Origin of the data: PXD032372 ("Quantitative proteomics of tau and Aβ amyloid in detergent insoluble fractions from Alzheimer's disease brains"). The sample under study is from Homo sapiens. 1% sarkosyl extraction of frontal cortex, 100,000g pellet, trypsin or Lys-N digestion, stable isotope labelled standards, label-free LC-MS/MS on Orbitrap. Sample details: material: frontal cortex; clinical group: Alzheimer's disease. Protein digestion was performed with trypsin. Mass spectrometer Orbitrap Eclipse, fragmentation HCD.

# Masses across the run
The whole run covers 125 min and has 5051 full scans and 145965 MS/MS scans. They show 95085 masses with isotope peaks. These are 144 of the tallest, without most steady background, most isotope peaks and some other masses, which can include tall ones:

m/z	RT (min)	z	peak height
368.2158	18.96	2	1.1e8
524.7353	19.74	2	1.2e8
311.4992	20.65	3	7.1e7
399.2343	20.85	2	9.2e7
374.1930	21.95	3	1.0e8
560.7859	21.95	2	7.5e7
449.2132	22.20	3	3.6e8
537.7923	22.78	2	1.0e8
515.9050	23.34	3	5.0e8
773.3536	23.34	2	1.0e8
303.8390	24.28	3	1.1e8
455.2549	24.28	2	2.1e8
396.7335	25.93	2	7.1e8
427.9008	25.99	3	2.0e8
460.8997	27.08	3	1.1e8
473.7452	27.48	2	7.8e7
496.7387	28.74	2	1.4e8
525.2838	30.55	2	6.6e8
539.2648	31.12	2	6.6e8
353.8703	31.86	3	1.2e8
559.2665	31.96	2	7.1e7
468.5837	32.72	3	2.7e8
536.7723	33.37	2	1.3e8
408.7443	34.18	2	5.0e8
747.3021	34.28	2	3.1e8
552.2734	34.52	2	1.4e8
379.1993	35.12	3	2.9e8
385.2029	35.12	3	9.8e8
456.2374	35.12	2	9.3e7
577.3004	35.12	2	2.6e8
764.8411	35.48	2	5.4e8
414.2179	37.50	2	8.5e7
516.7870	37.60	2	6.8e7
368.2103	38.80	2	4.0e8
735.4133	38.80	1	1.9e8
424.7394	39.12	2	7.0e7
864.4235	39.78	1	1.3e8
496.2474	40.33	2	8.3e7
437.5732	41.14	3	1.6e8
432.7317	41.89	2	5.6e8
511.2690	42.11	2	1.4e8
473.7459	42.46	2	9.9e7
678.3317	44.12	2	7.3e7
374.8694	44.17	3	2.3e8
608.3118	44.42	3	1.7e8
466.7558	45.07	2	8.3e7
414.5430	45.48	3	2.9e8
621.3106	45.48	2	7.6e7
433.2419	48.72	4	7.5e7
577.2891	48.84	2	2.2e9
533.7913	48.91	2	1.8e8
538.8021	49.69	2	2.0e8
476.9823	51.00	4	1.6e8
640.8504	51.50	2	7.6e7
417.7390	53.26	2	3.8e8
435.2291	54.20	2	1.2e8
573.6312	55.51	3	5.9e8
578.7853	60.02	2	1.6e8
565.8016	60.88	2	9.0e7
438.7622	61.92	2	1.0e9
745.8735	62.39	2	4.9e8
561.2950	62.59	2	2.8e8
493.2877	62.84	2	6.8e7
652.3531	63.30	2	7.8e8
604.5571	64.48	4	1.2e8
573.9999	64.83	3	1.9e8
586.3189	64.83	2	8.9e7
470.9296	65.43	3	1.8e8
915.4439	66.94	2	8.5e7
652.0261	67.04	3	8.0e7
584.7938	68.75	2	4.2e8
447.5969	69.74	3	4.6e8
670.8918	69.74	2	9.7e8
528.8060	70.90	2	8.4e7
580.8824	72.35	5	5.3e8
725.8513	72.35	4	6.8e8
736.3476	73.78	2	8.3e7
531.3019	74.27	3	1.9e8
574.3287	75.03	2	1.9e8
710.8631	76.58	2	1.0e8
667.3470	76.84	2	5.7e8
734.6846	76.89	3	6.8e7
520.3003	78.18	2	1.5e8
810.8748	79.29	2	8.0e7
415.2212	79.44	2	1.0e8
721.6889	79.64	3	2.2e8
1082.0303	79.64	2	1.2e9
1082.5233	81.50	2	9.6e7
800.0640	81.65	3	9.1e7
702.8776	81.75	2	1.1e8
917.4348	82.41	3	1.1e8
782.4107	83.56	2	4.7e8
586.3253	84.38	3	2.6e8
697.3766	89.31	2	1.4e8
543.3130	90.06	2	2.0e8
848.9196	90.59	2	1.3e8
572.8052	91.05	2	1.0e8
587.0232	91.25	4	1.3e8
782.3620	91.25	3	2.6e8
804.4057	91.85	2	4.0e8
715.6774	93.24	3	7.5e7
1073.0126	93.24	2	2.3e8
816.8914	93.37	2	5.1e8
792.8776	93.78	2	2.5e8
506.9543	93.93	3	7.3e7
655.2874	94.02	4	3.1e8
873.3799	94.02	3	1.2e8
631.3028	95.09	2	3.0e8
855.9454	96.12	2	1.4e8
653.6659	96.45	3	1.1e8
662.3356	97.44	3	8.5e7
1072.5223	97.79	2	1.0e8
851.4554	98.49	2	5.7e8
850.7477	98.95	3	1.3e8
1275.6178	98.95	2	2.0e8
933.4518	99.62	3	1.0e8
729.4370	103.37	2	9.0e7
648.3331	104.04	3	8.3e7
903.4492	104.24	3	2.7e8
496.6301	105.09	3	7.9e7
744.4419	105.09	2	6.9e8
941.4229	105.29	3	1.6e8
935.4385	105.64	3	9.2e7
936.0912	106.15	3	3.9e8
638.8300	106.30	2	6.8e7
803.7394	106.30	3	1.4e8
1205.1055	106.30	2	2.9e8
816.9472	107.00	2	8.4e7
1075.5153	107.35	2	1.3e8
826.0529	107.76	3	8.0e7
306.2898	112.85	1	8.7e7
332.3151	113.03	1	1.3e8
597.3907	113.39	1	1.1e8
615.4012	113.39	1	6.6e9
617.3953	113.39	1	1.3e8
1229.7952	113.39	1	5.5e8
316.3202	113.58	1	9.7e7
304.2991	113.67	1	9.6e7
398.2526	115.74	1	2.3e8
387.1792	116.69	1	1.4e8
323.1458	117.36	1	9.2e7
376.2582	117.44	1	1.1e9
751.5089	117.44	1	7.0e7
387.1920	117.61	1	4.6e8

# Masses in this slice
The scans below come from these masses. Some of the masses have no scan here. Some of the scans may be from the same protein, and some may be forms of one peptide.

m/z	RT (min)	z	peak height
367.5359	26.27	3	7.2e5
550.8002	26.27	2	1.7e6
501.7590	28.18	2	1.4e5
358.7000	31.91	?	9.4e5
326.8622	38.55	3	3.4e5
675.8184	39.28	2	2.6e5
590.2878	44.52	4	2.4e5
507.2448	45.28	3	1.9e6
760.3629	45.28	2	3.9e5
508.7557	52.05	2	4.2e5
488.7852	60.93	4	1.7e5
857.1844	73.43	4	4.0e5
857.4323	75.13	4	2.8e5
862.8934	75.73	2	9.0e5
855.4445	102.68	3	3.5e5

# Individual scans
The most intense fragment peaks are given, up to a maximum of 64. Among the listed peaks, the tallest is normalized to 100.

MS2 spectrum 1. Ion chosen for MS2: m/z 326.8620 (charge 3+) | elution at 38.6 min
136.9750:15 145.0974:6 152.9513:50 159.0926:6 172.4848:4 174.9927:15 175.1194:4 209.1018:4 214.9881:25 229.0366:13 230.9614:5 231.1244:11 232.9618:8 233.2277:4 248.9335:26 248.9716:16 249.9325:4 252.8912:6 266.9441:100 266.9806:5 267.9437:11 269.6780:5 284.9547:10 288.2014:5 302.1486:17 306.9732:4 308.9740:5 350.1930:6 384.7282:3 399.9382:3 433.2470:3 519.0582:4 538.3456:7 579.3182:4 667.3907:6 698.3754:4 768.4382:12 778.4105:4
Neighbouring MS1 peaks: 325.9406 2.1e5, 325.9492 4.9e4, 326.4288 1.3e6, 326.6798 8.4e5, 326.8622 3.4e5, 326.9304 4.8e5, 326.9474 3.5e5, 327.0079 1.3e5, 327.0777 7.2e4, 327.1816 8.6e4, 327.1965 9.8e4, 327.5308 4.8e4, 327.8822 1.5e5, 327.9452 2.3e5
Marked peaks:
| m/z | ion |
|---|---|
| 175.1194 | y1 |
| 288.2014 | y2 |
| 538.3456 | y4 |
| 269.6780 | y4(2+) |
| 667.3907 | y5 |
| 768.4382 | y6 |
| 384.7282 | y6(2+) |
| 433.2470 | y7(2+) |
What it could be:
1. IPTEHLLR | high
From: Leucine-zipper-like transcriptional regulator 1 (LZTR1, Q8N653)

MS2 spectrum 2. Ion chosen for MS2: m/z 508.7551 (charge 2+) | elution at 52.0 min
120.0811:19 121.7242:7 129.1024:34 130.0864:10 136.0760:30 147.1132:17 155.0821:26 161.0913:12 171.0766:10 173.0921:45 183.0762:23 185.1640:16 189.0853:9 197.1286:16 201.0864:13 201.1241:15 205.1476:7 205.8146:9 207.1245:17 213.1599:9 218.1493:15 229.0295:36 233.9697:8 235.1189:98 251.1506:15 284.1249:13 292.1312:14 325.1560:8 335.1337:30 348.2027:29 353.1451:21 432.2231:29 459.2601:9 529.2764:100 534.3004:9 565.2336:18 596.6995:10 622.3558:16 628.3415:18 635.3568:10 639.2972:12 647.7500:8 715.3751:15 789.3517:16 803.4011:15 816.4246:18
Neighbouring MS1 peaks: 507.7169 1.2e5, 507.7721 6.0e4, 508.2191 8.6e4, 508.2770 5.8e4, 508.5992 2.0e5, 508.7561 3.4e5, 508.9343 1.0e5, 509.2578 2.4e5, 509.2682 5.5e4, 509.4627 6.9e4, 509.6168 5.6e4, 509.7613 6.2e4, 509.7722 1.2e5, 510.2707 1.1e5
Marked peaks:
| m/z | ion |
|---|---|
| 432.2231 | y3 |
| 529.2764 | y4 |
| 628.3415 | y5 |
| 715.3751 | y6 |
| 816.4246 | y7 |
| 201.0864 | b2 |
| 183.0762 | b2-18 |
| 284.1249 | b3-18 |
| 173.0921 | a2 |
| 348.2027 | internal PHI |
| 136.0760 | imm. Y |
What it could be:
1. EATSVPHIY | very high
From: Thioredoxin reductase 2, mitochondrial (TXNRD2, Q9NNW7)

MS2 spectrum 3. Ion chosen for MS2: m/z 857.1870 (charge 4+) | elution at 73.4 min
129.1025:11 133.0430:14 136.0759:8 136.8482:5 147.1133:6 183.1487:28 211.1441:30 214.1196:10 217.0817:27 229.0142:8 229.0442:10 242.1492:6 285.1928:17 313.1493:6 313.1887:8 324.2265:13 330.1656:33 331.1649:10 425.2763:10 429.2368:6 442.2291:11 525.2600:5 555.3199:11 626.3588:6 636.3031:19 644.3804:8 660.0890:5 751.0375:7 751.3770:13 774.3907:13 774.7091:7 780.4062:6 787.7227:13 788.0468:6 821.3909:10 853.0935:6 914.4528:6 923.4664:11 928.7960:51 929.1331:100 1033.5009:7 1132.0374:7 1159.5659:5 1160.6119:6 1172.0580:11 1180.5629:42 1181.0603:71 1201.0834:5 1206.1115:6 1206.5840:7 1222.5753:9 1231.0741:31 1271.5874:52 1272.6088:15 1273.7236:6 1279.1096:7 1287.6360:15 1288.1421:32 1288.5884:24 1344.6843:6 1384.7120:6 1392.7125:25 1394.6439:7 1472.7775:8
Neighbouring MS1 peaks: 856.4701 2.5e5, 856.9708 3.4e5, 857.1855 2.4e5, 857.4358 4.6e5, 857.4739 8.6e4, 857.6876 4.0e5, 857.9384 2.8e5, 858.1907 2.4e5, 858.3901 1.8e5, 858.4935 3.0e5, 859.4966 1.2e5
Marked peaks:
| m/z | ion |
|---|---|
| 147.1133 | y1 |
| 644.3804 | y5 |
| 1132.0374 | y19(2+) |
| 1180.5629 | y20(2+) |
| 1231.0741 | y21(2+) |
| 1287.6360 | y22(2+) |
| 1392.7125 | y24(2+) |
| 928.7960 | y24(3+) |
| 217.0817 | b2 |
| 330.1656 | b3 |
| 429.2368 | b4 |
| 129.1025 | y1-18 |
| 1288.5884 | y11-17 |
| 1172.0580 | y20-17(2+) |
| 1222.5753 | y21-17(2+) |
| 1279.1096 | y22-17(2+) |
| 525.2600 | b6-18 |
| 214.1196 | internal VGG |
| 313.1887 | internal VGGV |
| 324.2265 | internal PII |
| 425.2763 | internal PIIT |
| 133.0430 | imm. C(cam) |
| 929.1331 | y24(3+) M+1 |
| 1181.0603 | y20(2+) M+1 |
| 1288.1421 | y22(2+) M+1 |
What it could be:
1. TDIVGGVPIITPTQKEEVNEC(+57.02)GESIDRNNLK | high
From: Pleckstrin homology domain-containing family A member 1 (PLEKHA1, Q9HB21)

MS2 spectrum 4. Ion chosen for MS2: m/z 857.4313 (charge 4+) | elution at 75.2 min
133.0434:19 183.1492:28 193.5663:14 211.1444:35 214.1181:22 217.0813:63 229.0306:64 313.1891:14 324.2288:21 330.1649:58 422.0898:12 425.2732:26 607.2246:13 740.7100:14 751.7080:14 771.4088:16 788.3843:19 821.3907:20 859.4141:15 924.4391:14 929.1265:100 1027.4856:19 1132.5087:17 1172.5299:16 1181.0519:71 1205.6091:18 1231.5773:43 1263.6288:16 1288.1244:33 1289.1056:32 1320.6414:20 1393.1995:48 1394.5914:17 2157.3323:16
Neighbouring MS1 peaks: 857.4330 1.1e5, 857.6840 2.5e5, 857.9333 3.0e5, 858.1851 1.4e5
Marked peaks:
| m/z | ion |
|---|---|
| 1181.0519 | y20(2+) |
| 1231.5773 | y21(2+) |
| 821.3907 | y21(3+) |
| 1288.1244 | y22(2+) |
| 1393.1995 | y24(2+) |
| 929.1265 | y24(3+) |
| 217.0813 | b2 |
| 330.1649 | b3 |
| 1172.5299 | y20-17(2+) |
| 183.1492 | internal PI-28 |
| 211.1444 | internal PI |
| 214.1181 | internal VN |
| 313.1891 | internal VGGV |
| 324.2288 | internal PII |
| 425.2732 | internal PIIT |
| 133.0434 | imm. C(cam) |
What it could be:
1. TDIVGGVPIITPTQKEEVNEC(+57.02)GESIDRN(+0.98)NLK | very low
2. TDIVGGVPIITPTQKEEVN(+0.98)EC(+57.02)GESIDRNNLK | very low
3. TDIVGGVPIITPTQKEEVNEC(+57.02)GESIDRNN(+0.98)LK | very low
From: Pleckstrin homology domain-containing family A member 1 (PLEKHA1, Q9HB21), if the peptide is right

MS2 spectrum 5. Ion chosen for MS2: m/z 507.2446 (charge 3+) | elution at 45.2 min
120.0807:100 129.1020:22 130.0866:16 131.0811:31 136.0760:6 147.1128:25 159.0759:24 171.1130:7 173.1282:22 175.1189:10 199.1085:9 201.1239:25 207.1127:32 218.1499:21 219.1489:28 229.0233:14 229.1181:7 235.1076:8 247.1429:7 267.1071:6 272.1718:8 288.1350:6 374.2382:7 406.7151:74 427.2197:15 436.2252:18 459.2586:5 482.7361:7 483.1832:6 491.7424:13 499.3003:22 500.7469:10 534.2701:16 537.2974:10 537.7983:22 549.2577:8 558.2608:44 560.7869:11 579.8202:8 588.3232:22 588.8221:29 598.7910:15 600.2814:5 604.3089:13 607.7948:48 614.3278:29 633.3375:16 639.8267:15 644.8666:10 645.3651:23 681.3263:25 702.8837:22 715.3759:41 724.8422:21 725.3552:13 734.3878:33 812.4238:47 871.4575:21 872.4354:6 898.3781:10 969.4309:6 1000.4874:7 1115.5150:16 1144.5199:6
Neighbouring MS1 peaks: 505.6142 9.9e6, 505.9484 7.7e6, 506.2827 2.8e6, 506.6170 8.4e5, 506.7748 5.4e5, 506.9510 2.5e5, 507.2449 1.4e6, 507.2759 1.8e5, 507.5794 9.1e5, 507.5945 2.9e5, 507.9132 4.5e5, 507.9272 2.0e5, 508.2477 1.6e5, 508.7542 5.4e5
Marked peaks:
| m/z | ion |
|---|---|
| 147.1128 | y1 |
| 218.1499 | y2 |
| 374.2382 | y4 |
| 534.2701 | y5 |
| 633.3375 | y6 |
| 734.3878 | y7 |
| 436.2252 | y8(2+) |
| 1000.4874 | y9 |
| 500.7469 | y9(2+) |
| 1115.5150 | y10 |
| 558.2608 | y10(2+) |
| 607.7948 | y11(2+) |
| 681.3263 | y12(2+) |
| 724.8422 | y13(2+) |
| 159.0759 | b2 |
| 129.1020 | y1-18 |
| 130.0866 | y1-17 |
| 201.1239 | y2-17 |
| 427.2197 | y8-18(2+) |
| 491.7424 | y9-18(2+) |
| 549.2577 | y10-18(2+) |
| 598.7910 | y11-18(2+) |
| 288.1350 | b3-18 |
| 131.0811 | a2 |
| 171.1130 | internal VA |
| 207.1127 | internal SF-28 |
| 219.1489 | internal FV-28 |
| 235.1076 | internal SF |
| 247.1429 | internal FV |
| 267.1071 | internal EH |
| 483.1832 | internal DEHT |
| 120.0807 | imm. F |
What it could be:
1. ASFVDEHTVC(+57.02)GVAK | very high
From: Thioredoxin reductase 2, mitochondrial (TXNRD2, Q9NNW7)
Probable co-eluting peptide: LSPTDNLPR (2+, m/z 506.77): y1 175.1189, y2 272.1718, y4 499.3003, y5 614.3278, y6 715.3759, y7 812.4238

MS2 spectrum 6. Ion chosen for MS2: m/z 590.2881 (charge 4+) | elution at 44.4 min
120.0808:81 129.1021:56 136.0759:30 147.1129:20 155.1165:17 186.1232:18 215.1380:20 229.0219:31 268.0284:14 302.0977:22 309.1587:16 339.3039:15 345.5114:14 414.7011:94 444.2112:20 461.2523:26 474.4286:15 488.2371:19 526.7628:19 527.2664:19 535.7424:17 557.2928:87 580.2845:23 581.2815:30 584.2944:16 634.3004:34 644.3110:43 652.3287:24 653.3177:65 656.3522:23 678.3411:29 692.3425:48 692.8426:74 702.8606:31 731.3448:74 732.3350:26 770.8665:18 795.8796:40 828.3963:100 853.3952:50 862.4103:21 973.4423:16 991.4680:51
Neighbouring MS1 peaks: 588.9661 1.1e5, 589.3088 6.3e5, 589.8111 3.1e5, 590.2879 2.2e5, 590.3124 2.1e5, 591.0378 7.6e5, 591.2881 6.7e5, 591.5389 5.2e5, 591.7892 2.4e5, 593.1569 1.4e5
Marked peaks:
| m/z | ion |
|---|---|
| 309.1587 | y6(2+) |
| 731.3448 | y8 |
| 828.3963 | y9 |
| 414.7011 | y9(2+) |
| 488.2371 | y10(2+) |
| 526.7628 | b10(2+) |
| 692.3425 | b13(2+) |
| 581.2815 | b17(3+) |
| 862.4103 | b17-18(2+) |
| 120.0808 | imm. F |
| 527.2664 | b10(2+) M+1 |
| 692.8426 | b13(2+) M+1 |
What it could be:
1. TDHGADIVSRPPHFPGGPNSGSR | low
From: Isoform 6 of Microtubule-associated protein 4 (MAP4, P27816-6), if the peptide is right

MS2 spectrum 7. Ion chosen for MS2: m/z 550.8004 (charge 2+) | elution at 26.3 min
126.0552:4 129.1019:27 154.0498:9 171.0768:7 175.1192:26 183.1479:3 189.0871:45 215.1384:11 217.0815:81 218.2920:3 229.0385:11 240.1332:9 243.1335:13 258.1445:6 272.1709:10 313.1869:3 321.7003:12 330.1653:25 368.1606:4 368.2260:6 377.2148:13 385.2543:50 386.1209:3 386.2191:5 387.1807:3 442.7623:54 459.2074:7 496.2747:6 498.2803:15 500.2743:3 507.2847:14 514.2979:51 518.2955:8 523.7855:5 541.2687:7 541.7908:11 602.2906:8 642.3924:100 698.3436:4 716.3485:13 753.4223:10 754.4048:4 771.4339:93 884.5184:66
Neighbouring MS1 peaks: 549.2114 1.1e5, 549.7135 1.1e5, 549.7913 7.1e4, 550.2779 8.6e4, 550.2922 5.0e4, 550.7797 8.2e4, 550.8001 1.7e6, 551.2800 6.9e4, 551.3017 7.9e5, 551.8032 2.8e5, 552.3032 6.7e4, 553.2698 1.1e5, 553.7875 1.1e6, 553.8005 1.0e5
Marked peaks:
| m/z | ion |
|---|---|
| 175.1192 | y1 |
| 385.2543 | y3 |
| 514.2979 | y4 |
| 642.3924 | y5 |
| 321.7003 | y5(2+) |
| 771.4339 | y6 |
| 386.2191 | y6(2+) |
| 884.5184 | y7 |
| 442.7623 | y7(2+) |
| 507.2847 | y8(2+) |
| 217.0815 | b2 |
| 330.1653 | b3 |
| 459.2074 | b4 |
| 716.3485 | b6 |
| 368.2260 | y3-17 |
| 313.1869 | y5-17(2+) |
| 753.4223 | y6-18 |
| 754.4048 | y6-17 |
| 377.2148 | y6-18(2+) |
| 498.2803 | y8-18(2+) |
| 189.0871 | a2 |
| 541.7908 | p-18(2+) |
| 215.1384 | internal EL-28 |
| 240.1332 | internal EK-18 |
| 243.1335 | internal EL |
| 258.1445 | internal EK |
| 500.2743 | internal ELEK |
What it could be:
1. SELEKEPLR | very high
From: Pleckstrin homology domain-containing family A member 1 (PLEKHA1, Q9HB21)

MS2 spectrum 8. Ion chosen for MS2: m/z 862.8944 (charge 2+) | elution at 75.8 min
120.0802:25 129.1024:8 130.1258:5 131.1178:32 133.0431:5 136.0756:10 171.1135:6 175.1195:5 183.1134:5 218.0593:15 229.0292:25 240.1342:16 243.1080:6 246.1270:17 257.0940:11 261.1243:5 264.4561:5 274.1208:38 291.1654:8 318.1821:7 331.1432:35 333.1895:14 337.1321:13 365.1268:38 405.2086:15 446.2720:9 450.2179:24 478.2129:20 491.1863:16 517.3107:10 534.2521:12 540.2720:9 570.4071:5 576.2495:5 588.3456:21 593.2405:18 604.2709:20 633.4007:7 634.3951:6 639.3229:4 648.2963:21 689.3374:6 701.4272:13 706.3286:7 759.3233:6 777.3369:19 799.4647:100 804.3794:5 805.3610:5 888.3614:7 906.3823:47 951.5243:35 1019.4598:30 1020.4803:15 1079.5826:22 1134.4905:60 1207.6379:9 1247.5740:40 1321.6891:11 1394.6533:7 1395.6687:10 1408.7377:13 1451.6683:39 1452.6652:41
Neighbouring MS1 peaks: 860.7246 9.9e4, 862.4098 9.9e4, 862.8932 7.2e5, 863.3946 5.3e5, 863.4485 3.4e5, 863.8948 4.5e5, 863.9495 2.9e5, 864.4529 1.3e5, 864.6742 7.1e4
Marked peaks:
| m/z | ion |
|---|---|
| 291.1654 | y3 |
| 405.2086 | y4 |
| 534.2521 | y5 |
| 648.2963 | y6 |
| 777.3369 | y7 |
| 906.3823 | y8 |
| 1019.4598 | y9 |
| 1134.4905 | y10 |
| 1247.5740 | y11 |
| 1394.6533 | y12 |
| 1451.6683 | y13 |
| 274.1208 | b2 |
| 331.1432 | b3 |
| 478.2129 | b4 |
| 706.3286 | b6 |
| 129.1024 | y1-18 |
| 759.3233 | y7-18 |
| 888.3614 | y8-18 |
| 246.1270 | a2 |
| 450.2179 | a4 |
| 218.0593 | internal C(+57.02)G |
| 365.1268 | internal C(+57.02)GF |
| 120.0802 | imm. F |
| 133.0431 | imm. C(cam) |
| 1395.6687 | y12 M+1 |
| 1452.6652 | y13 M+1 |
What it could be:
1. IC(+57.02)GFLDIEENENSGK | very high
From: Pleckstrin homology domain-containing family A member 1 (PLEKHA1, Q9HB21)
Probable co-eluting peptide: VAFSNQQSYIAAISAR (2+, m/z 863.45): b2 171.1135, y1 175.1195, b3 318.1821, y3 333.1895, y4 446.2720, y5 517.3107, y6 588.3456, y7 701.4272, y9 951.5243, y10 1079.5826, y11 1207.6379, y12 1321.6891

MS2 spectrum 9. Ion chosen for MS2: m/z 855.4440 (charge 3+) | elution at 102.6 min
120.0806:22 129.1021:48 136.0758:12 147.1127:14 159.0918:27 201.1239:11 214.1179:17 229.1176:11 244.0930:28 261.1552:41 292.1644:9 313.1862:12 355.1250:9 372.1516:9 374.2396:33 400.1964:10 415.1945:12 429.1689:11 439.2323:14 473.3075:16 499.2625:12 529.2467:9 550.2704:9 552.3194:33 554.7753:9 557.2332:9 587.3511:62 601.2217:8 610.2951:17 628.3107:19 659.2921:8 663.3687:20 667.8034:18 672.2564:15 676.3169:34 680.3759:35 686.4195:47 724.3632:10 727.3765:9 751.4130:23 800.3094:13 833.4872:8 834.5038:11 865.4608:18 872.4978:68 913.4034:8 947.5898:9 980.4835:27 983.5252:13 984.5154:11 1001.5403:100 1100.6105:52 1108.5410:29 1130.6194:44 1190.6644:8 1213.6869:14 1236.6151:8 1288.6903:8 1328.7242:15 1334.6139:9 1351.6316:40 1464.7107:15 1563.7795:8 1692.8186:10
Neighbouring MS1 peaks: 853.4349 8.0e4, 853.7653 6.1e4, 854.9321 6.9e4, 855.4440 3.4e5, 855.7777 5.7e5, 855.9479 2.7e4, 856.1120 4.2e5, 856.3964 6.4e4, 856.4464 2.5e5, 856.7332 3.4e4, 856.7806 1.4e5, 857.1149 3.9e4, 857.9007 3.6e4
Marked peaks:
| m/z | ion |
|---|---|
| 147.1127 | y1 |
| 261.1552 | y2 |
| 374.2396 | y3 |
| 473.3075 | y4 |
| 587.3511 | y5 |
| 686.4195 | y6 |
| 872.4978 | y7 |
| 1001.5403 | y8 |
| 1100.6105 | y9 |
| 1213.6869 | y10 |
| 1328.7242 | y11 |
| 292.1644 | b2 |
| 439.2323 | b3 |
| 552.3194 | b4 |
| 680.3759 | b5 |
| 751.4130 | b6 |
| 865.4608 | b7 |
| 980.4835 | b8 |
| 1108.5410 | b9 |
| 554.7753 | b9(2+) |
| 1351.6316 | b11 |
| 676.3169 | b11(2+) |
| 1464.7107 | b12 |
| 1563.7795 | b13 |
| 1692.8186 | b14 |
| 129.1021 | y1-18 |
| 983.5252 | y8-18 |
| 984.5154 | y8-17 |
| 610.2951 | b10-17(2+) |
| 667.8034 | b11-17(2+) |
| 201.1239 | internal DL-28 |
| 214.1179 | internal VN |
| 229.1176 | internal DL |
| 244.0930 | internal DQ |
| 313.1862 | internal LQA |
| 372.1516 | internal DQQ |
| 400.1964 | internal WVN |
| 415.1945 | internal VEW |
| 499.2625 | internal WVNV |
| 120.0806 | imm. F |
| 136.0758 | imm. Y |
| 159.0918 | imm. W |
What it could be:
1. KYFLQANDQQDLVEWVNVLNK | very high
From: Pleckstrin homology domain-containing family A member 1 (PLEKHA1, Q9HB21)

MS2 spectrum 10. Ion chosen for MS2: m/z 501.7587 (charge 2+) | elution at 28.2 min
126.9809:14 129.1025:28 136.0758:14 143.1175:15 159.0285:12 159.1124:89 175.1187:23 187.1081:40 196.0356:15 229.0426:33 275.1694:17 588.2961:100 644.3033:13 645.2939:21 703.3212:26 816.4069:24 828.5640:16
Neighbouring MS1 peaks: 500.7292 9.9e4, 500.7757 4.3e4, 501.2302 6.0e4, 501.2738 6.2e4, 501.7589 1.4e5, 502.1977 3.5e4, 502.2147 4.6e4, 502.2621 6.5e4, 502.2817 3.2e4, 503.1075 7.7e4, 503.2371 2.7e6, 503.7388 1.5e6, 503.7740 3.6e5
Marked peaks:
| m/z | ion |
|---|---|
| 275.1694 | y2 |
| 588.2961 | y5 |
| 703.3212 | y6 |
| 816.4069 | y7 |
| 187.1081 | b2 |
| 129.1025 | y1-18 |
| 159.1124 | a2 |
What it could be:
1. SVIDPSEQK | very high
From: Isoform 8 of Ankyrin repeat and sterile alpha motif domain-containing protein 1B (ANKS1B, Q7Z6G8-8)

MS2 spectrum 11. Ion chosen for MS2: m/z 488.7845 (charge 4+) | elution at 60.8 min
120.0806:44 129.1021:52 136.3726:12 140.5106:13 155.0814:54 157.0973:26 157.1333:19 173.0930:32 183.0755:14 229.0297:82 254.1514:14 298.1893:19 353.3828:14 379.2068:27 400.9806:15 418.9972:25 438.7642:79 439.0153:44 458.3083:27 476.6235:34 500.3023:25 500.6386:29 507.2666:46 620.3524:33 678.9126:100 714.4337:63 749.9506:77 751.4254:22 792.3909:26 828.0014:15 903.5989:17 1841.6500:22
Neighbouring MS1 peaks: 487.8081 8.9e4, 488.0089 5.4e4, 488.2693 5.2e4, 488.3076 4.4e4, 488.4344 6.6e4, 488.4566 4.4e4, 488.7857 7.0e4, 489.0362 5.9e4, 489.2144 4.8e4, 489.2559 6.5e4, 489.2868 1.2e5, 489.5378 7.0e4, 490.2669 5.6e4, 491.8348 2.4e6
Marked peaks:
| m/z | ion |
|---|---|
| 458.3083 | y4 |
| 298.1893 | y5(2+) |
| 678.9126 | y13(2+) |
| 714.4337 | y14(2+) |
| 476.6235 | y14(3+) |
| 749.9506 | y15(2+) |
| 500.3023 | y15(3+) |
| 828.0014 | y17(2+) |
| 438.7642 | y18(4+) |
| 183.0755 | b2-18 |
| 173.0930 | a2 |
| 254.1514 | internal PGV |
| 439.0153 | y18(4+) M+1 |
| 500.6386 | y15(3+) M+1 |
What it could be:
1. EAPGVAAGGARPPLLHVAIR | high
From: Leucine-zipper-like transcriptional regulator 1 (LZTR1, Q8N653)

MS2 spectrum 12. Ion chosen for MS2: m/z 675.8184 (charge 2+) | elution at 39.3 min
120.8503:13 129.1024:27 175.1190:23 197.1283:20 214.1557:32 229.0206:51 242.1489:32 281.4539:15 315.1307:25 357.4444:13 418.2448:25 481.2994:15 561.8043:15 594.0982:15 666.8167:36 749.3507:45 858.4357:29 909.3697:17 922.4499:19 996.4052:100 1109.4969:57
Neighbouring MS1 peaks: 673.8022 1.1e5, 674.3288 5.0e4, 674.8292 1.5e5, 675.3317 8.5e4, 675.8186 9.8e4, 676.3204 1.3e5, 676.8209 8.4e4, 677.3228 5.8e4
Marked peaks:
| m/z | ion |
|---|---|
| 175.1190 | y1 |
| 418.2448 | y4 |
| 749.3507 | y7 |
| 909.3697 | y8 |
| 996.4052 | y9 |
| 1109.4969 | y10 |
| 242.1489 | b2 |
| 214.1557 | a2 |
| 666.8167 | p-18(2+) |
What it could be:
1. QLISC(+57.02)SEDGSVR | very high
From: WD repeat-containing protein 41 (WDR41, Q9HAD4)

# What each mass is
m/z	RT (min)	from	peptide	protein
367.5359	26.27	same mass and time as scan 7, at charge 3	SELEKEPLR	PLEKHA1
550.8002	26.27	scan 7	SELEKEPLR	PLEKHA1
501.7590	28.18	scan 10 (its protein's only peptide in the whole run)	SVIDPSEQK	ANKS1B (rests on one peptide)
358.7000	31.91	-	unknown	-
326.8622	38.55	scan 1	IPTEHLLR	LZTR1
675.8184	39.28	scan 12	QLISC(+57.02)SEDGSVR	WDR41
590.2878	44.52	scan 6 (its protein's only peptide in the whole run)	TDHGADIVSRPPHFPGGPNSGSR (uncertain)	MAP4, if the peptide is right (rests on one peptide)
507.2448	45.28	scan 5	ASFVDEHTVC(+57.02)GVAK	TXNRD2
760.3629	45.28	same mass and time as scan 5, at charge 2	ASFVDEHTVC(+57.02)GVAK	TXNRD2
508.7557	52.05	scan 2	EATSVPHIY	TXNRD2
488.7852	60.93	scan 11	EAPGVAAGGARPPLLHVAIR	LZTR1
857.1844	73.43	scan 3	TDIVGGVPIITPTQKEEVNEC(+57.02)GESIDRNNLK	PLEKHA1
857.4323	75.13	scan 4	TDIVGGVPIITPTQKEEVNEC(+57.02)GESIDRN(+0.98)NLK (only a guess)	PLEKHA1, if the peptide is right
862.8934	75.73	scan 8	IC(+57.02)GFLDIEENENSGK	PLEKHA1
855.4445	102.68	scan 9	KYFLQANDQQDLVEWVNVLNK	PLEKHA1

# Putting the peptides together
- Scans 1 and 11: 2 peptides of Leucine-zipper-like transcriptional regulator 1 (LZTR1, Q8N653). These scans cover residues 268-275 and 495-514 of its 840 residues.
- Scans 2 and 5: 2 peptides of Thioredoxin reductase 2, mitochondrial (TXNRD2, Q9NNW7). These scans cover residues 159-172 and 347-355 of its 524 residues.
- Scans 3, 7, 8 and 9: 4 peptides of Pleckstrin homology domain-containing family A member 1 (PLEKHA1, Q9HB21). These scans cover residues 10-24, 89-109, 143-173 and 225-233 of its 404 residues. Scan 4 may belong here too.